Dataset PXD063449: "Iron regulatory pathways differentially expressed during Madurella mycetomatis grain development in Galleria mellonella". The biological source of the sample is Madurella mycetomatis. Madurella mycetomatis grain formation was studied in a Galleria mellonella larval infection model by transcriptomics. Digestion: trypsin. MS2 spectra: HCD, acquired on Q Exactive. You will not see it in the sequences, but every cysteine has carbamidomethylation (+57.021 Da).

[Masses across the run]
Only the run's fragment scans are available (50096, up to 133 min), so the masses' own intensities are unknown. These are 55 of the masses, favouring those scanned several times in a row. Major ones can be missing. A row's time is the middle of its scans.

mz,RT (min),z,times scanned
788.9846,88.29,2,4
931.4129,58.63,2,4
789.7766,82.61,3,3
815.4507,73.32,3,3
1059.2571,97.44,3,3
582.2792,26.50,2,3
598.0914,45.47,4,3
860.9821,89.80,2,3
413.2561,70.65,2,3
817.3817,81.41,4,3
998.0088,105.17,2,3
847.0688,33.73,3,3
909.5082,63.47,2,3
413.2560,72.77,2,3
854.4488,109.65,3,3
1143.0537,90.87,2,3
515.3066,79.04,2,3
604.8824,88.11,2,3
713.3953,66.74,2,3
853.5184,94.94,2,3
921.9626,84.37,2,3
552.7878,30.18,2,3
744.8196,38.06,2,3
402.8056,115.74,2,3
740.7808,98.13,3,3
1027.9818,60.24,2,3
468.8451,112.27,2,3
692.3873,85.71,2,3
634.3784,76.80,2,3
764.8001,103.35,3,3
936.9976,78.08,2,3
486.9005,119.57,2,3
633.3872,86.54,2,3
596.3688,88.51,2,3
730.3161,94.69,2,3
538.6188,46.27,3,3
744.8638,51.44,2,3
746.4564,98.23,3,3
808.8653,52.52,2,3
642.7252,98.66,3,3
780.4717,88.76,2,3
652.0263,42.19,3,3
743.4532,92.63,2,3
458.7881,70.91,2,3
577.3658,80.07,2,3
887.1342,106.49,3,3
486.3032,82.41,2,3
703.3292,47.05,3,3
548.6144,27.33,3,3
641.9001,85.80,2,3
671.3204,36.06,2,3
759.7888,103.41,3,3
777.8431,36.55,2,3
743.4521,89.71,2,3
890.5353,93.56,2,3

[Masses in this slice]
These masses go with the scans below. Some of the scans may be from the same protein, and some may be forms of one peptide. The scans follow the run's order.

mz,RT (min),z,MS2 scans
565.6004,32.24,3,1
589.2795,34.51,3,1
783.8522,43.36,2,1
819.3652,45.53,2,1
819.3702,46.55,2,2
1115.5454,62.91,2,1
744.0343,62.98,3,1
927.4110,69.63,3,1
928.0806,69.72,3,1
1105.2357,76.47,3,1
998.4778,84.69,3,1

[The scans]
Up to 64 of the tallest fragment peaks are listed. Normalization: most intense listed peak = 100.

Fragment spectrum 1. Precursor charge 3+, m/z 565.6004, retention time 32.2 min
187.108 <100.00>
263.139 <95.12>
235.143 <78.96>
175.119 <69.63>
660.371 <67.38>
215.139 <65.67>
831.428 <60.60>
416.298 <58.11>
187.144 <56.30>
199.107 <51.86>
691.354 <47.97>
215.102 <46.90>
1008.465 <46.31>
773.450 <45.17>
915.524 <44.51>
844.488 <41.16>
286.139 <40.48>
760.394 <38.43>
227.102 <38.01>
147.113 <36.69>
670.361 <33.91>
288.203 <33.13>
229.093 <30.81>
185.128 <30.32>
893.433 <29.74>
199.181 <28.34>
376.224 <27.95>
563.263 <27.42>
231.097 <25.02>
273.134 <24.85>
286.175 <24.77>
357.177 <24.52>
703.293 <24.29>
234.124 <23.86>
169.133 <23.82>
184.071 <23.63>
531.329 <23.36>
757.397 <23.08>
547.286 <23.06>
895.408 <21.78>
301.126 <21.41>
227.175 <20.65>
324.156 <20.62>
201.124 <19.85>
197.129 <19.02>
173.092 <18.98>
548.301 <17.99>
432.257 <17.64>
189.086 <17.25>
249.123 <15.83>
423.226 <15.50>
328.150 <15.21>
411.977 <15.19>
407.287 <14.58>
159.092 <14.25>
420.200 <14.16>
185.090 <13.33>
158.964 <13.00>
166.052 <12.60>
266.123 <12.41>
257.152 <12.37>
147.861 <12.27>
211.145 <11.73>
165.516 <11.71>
Interpreted peaks: 416.298 = y3, 691.354 = y5, 1008.465 = y8, 147.113 = y1, 893.433 = y7, 169.133 = a2, 531.329 = y4, 197.129 = b2, 423.226 = b4
Plausible peptides:
#1 VPPETYDAMCDLRK - 0.90

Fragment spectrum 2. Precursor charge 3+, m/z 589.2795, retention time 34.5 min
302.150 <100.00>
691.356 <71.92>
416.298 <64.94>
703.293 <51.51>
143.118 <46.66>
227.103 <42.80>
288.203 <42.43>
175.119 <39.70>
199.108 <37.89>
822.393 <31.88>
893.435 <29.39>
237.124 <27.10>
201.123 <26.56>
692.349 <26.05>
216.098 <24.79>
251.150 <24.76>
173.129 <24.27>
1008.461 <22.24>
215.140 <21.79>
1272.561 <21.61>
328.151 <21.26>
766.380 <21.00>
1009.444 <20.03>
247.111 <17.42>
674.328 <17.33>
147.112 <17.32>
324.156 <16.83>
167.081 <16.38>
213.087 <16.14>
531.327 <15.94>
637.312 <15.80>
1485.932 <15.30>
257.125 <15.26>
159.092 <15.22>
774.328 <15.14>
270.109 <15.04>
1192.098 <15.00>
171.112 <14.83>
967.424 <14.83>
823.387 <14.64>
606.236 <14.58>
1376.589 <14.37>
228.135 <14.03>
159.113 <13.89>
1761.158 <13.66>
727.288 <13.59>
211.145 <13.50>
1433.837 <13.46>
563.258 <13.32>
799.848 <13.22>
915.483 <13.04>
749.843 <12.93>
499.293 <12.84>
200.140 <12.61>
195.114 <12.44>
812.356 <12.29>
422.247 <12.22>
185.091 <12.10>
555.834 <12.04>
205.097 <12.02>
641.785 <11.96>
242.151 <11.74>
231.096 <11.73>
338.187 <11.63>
Relative to scan 1, the neutral mass is about 71.04 Da heavier. The peaks in common include scan 1's y1, y3, y4, y5, y7 and y8.
Interpreted peaks: 691.356 = y5, 416.298 = y3, 703.293 = internal PPETYD, 143.118 = a2, 822.393 = y6, 893.435 = y7, 1008.461 = y8, 1272.561 = y10, 328.151 = internal PET, 674.328 = y5-NH3, 147.112 = y1, 324.156 = internal PPE, 531.327 = y4, 171.112 = b2, 749.843 = y12++, 200.140 = y3-NH3++
Plausible peptides:
#1 AVPPETYDAMCDLRK - 0.99

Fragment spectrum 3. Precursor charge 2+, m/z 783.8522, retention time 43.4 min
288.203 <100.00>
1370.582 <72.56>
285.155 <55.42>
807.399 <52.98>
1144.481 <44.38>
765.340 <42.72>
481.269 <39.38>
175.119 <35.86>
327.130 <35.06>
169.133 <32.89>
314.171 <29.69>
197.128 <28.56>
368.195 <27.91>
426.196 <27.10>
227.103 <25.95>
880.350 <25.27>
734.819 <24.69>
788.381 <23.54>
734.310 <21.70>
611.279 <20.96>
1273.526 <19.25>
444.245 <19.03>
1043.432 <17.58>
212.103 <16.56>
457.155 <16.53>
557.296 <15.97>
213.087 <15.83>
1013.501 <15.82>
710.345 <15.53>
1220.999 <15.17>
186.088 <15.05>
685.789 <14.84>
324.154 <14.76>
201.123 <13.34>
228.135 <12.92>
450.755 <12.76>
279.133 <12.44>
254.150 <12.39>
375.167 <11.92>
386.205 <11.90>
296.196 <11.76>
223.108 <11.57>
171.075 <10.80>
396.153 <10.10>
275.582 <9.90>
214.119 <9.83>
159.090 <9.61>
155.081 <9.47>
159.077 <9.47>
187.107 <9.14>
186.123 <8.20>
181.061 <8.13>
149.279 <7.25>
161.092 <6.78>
Against scan 1, the neutral mass is about 128.09 Da lighter. Recurring here: that scan's b2. Shifted by that mass: scan 1's y3 to 288.203 (y2 here), y7 to 765.340 (y6 here).
Interpreted peaks: 288.203 = y2, 1370.582 = y11, 1144.481 = y9, 765.340 = y6, 175.119 = y1, 169.133 = a2, 197.128 = b2, 880.350 = y7, 734.310 = y12++, 1273.526 = y10, 1043.432 = y8, 685.789 = y11++, 324.154 = internal PPE, 386.205 = y3-NH3
Plausible peptides:
#1 VPPETYDAMCDLR - 0.99

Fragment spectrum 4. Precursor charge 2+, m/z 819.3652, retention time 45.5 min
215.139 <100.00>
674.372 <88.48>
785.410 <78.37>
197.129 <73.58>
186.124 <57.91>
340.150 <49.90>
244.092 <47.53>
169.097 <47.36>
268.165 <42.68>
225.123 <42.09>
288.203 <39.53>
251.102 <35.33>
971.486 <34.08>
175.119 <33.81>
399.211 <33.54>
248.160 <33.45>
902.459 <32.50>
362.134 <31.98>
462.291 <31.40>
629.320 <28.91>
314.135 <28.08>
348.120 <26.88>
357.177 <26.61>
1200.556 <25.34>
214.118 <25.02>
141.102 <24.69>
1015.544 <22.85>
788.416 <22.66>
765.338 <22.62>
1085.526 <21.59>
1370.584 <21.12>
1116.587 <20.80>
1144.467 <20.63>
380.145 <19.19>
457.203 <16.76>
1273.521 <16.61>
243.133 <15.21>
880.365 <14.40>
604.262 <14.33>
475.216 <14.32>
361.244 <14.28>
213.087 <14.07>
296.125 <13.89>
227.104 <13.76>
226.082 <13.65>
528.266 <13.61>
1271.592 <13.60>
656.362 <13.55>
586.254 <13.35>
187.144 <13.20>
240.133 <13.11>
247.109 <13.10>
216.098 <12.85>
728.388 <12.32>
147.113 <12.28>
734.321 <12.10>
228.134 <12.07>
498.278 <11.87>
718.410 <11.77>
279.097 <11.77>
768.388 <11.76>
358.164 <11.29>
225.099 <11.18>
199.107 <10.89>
Compared with scan 3, this peptide measures about 71.03 Da heavier. Recurring here: scan 3's y1, y2, y6, y7, y9, y10 and y12++.
Interpreted peaks: 268.165 = b3, 288.203 = y2, 175.119 = y1, 765.338 = y6, 1144.467 = y9, 1273.521 = y10, 880.365 = y7, 734.321 = y12++
Plausible peptides:
#1 AVPPETYDAMCDLR - 0.90
Likely interfering peptide: DSYADNWGVMVSHR, charge 2, m/z 818.86; its peaks: 399.211 = y3, 498.278 = y4, 629.320 = y5, 728.388 = y6, 785.410 = y7, 971.486 = y8, 1085.526 = y9, 1200.556 = y10, 1271.592 = y11

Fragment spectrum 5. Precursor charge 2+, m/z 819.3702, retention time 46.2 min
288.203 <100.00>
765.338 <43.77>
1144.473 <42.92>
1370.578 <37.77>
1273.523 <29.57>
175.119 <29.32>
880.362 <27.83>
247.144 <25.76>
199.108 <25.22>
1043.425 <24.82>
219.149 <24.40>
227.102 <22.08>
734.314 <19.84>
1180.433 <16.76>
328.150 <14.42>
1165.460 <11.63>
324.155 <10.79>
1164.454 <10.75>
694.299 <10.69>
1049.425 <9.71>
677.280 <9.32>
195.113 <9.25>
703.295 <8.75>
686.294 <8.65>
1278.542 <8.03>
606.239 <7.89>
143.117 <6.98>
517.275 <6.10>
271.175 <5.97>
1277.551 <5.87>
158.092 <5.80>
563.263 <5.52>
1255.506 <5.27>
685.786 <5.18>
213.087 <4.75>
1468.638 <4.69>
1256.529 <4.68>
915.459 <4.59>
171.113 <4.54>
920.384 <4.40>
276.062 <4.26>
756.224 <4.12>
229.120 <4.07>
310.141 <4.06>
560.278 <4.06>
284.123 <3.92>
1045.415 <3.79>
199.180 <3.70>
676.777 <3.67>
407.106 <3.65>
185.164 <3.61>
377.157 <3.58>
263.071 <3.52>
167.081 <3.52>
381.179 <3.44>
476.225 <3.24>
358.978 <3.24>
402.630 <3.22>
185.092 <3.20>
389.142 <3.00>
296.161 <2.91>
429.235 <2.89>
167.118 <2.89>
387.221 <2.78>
The same precursor as scan 4. Recurring here: scan 4's y1, y2, y6, y7, y9, y10 and y12++.
Interpreted peaks: 288.203 = y2, 765.338 = y6, 1144.473 = y9, 1370.578 = y11, 1273.523 = y10, 175.119 = y1, 880.362 = y7, 199.108 = internal PE-CO, 1043.425 = y8, 227.102 = internal PE, 734.314 = y12++, 328.150 = internal PET, 324.155 = internal PPE, 694.299 = y5, 677.280 = y5-NH3, 195.113 = internal PP, 703.295 = internal PPETYD, 606.239 = internal PETYD, 143.117 = a2, 271.175 = y2-NH3, 158.092 = y1-NH3, 563.263 = y4, 1255.506 = y10-H2O, 685.786 = y11++, 171.113 = b2, 276.062 = internal CD, 229.120 = internal DL, 310.141 = internal PET-H2O, 676.777 = y11-H2O++, 407.106 = internal MCD, 167.118 = internal PP-CO
Plausible peptides:
#1 AVPPETYDAMCDLR - 0.99

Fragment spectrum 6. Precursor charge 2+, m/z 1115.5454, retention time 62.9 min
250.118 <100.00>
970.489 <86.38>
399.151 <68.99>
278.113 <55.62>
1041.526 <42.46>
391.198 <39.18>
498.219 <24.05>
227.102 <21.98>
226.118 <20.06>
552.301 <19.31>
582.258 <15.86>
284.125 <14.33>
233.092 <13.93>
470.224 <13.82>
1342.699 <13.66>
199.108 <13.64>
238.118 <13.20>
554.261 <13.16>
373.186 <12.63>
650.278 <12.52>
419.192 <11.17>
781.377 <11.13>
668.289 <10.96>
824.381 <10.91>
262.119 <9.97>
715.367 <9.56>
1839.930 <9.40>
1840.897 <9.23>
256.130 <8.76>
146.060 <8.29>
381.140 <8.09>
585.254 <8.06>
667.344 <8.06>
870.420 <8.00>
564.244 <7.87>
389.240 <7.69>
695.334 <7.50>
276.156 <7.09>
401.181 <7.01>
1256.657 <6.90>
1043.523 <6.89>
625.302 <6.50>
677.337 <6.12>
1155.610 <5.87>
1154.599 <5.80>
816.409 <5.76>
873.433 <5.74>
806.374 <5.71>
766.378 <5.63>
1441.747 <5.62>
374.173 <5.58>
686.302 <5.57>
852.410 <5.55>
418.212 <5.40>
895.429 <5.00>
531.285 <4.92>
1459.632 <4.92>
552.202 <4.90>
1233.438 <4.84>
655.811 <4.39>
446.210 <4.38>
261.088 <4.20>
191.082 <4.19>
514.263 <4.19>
Interpreted peaks: 250.118 = a2, 970.489 = y8, 399.151 = internal PEGD, 278.113 = b2, 1041.526 = y9, 391.198 = b3, 498.219 = internal PEGDV, 227.102 = internal PE, 226.118 = internal APG, 552.301 = y4, 582.258 = internal PGTYY, 284.125 = internal PEG, 1342.699 = y12, 199.108 = internal PE-CO, 238.118 = internal PGT-H2O, 373.186 = b3-H2O, 419.192 = internal PGTY, 715.367 = y5, 1839.930 = y17, 256.130 = internal PGT, 585.254 = internal PEGDVS, 389.240 = y3, 276.156 = y2, 1155.610 = y10 isotope, 1154.599 = y10, 816.409 = y6, 873.433 = y7, 1441.747 = y13, 374.173 = b3-NH3, 261.088 = b2-NH3
Plausible peptides:
#1 NYIPEGDVSTIAPGTYYLEK - 0.99

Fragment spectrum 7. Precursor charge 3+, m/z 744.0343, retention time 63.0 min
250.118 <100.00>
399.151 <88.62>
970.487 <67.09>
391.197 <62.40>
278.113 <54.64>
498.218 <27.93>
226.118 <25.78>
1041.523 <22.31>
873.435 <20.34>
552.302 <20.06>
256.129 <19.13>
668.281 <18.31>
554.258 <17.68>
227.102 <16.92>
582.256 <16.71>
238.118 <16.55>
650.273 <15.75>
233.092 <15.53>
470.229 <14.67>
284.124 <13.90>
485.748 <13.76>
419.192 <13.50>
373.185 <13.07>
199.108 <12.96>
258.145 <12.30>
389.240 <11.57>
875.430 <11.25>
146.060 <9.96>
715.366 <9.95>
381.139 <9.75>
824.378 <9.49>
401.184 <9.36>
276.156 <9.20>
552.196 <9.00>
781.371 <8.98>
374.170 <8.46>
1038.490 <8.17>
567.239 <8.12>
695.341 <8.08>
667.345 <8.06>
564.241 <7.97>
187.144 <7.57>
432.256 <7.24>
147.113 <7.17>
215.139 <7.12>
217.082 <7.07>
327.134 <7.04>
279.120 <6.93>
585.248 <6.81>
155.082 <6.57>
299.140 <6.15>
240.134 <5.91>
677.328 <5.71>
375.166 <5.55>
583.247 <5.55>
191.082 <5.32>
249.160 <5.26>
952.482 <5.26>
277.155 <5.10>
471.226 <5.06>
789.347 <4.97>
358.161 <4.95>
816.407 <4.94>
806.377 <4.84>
The same neutral mass as scan 6, at another charge and at about the same time. Recurring here: that scan's y2, y3, y4, y5, y6, y7, y8 and y9.
Interpreted peaks: 250.118 = a2, 399.151 = internal PEGD, 970.487 = y8, 391.197 = b3, 278.113 = b2, 498.218 = internal PEGDV, 226.118 = internal APG, 1041.523 = y9, 873.435 = y7, 552.302 = y4, 256.129 = internal PGT, 227.102 = internal PE, 582.256 = internal PGTYY, 238.118 = internal PGT-H2O, 284.124 = internal PEG, 485.748 = y8++, 419.192 = internal PGTY, 373.185 = b3-H2O, 199.108 = internal PE-CO, 258.145 = y2-H2O, 389.240 = y3, 715.366 = y5, 276.156 = y2, 374.170 = b3-NH3, 695.341 = internal PGTYYL, 187.144 = internal TI-CO, 147.113 = y1, 215.139 = internal TI, 327.134 = internal YY, 585.248 = internal PEGDVS, 155.082 = internal PG, 299.140 = internal YY-CO, 249.160 = internal YI-CO, 952.482 = y8-H2O, 277.155 = internal YI, 471.226 = b4-NH3, 789.347 = b7, 816.407 = y6
Plausible peptides:
#1 NYIPEGDVSTIAPGTYYLEK - 0.99

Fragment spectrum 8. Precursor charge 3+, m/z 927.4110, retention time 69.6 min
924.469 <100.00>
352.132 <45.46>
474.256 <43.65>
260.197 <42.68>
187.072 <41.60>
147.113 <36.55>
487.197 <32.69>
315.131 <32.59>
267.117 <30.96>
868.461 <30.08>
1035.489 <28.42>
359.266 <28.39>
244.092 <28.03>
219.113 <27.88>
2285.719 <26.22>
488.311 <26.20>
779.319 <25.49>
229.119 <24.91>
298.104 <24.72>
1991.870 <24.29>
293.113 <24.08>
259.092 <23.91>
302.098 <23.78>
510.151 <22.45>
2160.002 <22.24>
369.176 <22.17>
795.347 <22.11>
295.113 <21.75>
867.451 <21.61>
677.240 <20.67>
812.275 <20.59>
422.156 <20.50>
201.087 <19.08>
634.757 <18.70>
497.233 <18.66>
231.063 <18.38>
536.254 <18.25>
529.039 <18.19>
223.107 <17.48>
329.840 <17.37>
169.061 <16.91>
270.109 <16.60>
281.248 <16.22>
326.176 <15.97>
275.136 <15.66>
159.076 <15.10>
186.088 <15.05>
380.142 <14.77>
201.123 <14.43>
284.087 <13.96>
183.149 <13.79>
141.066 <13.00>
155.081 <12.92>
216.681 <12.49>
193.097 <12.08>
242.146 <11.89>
Interpreted peaks: 924.469 = y8, 352.132 = b3, 260.197 = y2, 147.113 = y1, 315.131 = internal ANE, 267.117 = a2, 1035.489 = y9-NH3, 359.266 = y3, 488.311 = y4, 302.098 = internal GED, 795.347 = b7-H2O, 295.113 = b2, 867.451 = y7, 422.156 = internal YEE, 284.087 = internal GED-H2O
Plausible peptides:
#1 YMGYIANEVAEGEDDAQGSYEEVLK - 0.90

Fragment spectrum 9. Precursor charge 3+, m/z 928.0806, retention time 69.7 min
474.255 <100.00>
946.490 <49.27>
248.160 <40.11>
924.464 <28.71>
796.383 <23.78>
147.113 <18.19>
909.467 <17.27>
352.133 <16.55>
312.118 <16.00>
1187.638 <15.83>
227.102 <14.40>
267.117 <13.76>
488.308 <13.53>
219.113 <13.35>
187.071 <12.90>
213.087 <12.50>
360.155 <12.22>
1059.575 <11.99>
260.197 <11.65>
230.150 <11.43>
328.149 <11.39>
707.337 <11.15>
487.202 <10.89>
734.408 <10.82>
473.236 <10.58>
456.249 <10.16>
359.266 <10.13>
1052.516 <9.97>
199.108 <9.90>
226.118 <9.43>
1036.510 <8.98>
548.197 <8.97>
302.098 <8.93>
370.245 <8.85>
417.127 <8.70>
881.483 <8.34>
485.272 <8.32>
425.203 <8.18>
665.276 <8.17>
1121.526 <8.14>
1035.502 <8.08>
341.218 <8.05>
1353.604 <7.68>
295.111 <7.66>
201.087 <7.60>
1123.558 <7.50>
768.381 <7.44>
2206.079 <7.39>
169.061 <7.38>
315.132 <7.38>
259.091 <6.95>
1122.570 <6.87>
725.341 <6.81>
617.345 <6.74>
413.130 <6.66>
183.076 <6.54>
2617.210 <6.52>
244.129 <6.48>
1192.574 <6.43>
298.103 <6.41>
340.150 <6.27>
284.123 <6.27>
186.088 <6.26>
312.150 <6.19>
Interpreted peaks: 924.464 = y8, 147.113 = y1, 352.133 = b3, 267.117 = a2, 488.308 = y4, 260.197 = y2, 359.266 = y3, 1052.516 = y9, 1036.510 = y9-NH3 isotope, 302.098 = internal GED, 417.127 = internal GEDD, 1035.502 = y9-NH3, 1353.604 = y12, 295.111 = b2, 1123.558 = y10, 315.132 = internal ANE, 617.345 = y5
Plausible peptides:
#1 YMGYIANEVAEGEDDAQGSYEEVLK selected as M+2 - 0.98

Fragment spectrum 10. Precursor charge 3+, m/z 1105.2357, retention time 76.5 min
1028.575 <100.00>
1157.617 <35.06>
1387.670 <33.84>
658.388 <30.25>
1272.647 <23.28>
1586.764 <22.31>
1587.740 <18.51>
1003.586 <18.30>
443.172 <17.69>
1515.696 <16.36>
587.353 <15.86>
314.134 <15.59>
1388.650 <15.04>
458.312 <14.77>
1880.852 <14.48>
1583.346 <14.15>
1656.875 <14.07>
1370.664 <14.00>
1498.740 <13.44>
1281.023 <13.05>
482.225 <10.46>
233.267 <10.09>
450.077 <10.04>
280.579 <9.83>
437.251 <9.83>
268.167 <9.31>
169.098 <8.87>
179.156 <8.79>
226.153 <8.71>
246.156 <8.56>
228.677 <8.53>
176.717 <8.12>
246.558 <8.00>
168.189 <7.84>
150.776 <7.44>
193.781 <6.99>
Interpreted peaks: 1028.575 = y10, 1157.617 = y11, 1387.670 = y13, 658.388 = y6, 1272.647 = y12, 1586.764 = y15, 1003.586 = b9, 587.353 = y5, 314.134 = internal PTD, 458.312 = y4, 482.225 = internal PAPTD, 169.098 = internal PA, 246.156 = y2
Plausible peptides:
#1 LKESFIATLPAPTDELAQDDEPSSVAELVAR selected as M+1 - 0.90

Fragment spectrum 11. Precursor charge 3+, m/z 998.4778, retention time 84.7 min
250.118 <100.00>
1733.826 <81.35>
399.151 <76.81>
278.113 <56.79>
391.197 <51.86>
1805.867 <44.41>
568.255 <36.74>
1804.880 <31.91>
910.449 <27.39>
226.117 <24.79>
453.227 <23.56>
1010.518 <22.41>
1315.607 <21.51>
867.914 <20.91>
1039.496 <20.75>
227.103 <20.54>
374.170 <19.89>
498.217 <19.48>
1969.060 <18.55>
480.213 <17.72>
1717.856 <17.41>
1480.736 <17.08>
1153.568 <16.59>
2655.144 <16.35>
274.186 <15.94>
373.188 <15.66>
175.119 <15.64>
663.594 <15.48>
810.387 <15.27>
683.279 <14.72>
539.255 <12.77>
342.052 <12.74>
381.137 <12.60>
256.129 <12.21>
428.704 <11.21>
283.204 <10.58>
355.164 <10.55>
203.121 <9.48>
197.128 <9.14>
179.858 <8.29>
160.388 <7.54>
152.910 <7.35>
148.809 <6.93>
Against scan 7, this peptide measures about 763.33 Da heavier. The peaks in common include scan 7's b2 and b3. Moved by the same mass: scan 7's y1 to 910.449 (y7 here), y2 to 1039.496 (y8 here), y8 to 1733.826 (y14 here), y9 to 1804.880 (y15 here).
Interpreted peaks: 250.118 = a2, 1733.826 = y14, 399.151 = internal PEGD, 278.113 = b2, 391.197 = b3, 568.255 = y4, 1804.880 = y15, 910.449 = y7, 226.117 = internal APG, 453.227 = y3, 1039.496 = y8, 227.103 = internal PE, 374.170 = b3-NH3, 498.217 = internal PEGDV, 373.188 = b3-H2O, 175.119 = y1, 810.387 = y13-NH3++, 683.279 = y5, 256.129 = internal PGT
Plausible peptides:
#1 NYIPEGDVSTIAPGTYYLEKVDDMFR - 0.90

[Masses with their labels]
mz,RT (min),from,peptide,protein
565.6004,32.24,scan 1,VPPETYDAMCDLRK,Hydroxymethylglutaryl-CoA synthase (A0A175W068)
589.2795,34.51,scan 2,AVPPETYDAMCDLRK,Hydroxymethylglutaryl-CoA synthase (A0A175W068)
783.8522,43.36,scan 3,VPPETYDAMCDLR,Hydroxymethylglutaryl-CoA synthase (A0A175W068)
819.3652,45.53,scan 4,AVPPETYDAMCDLR,Hydroxymethylglutaryl-CoA synthase (A0A175W068)
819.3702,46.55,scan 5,AVPPETYDAMCDLR,Hydroxymethylglutaryl-CoA synthase (A0A175W068)
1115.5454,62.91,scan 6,NYIPEGDVSTIAPGTYYLEK,Hydroxymethylglutaryl-CoA synthase (A0A175W068)
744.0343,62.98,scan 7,NYIPEGDVSTIAPGTYYLEK,Hydroxymethylglutaryl-CoA synthase (A0A175W068)
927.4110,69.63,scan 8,YMGYIANEVAEGEDDAQGSYEEVLK,Fatty acid synthase subunit beta (A0A175W241)
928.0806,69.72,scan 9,YMGYIANEVAEGEDDAQGSYEEVLK selected as M+2,Fatty acid synthase subunit beta (A0A175W241)
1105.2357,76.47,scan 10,LKESFIATLPAPTDELAQDDEPSSVAELVAR selected as M+1,Fatty acid synthase subunit beta (A0A175W241)
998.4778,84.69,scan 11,NYIPEGDVSTIAPGTYYLEKVDDMFR,Hydroxymethylglutaryl-CoA synthase (A0A175W068)

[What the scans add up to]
- Scans 1, 2, 3, 4, 5, 6, 7 and 11: 6 peptides of Hydroxymethylglutaryl-CoA synthase (MMYC01_206397, A0A175W068). These scans cover residues 409-423 and 430-455 of its 462 residues.
- Scans 8, 9 and 10: 2 peptides of Fatty acid synthase subunit beta (MMYC01_208574, A0A175W241). These scans cover residues 48-103 of its 2123 residues.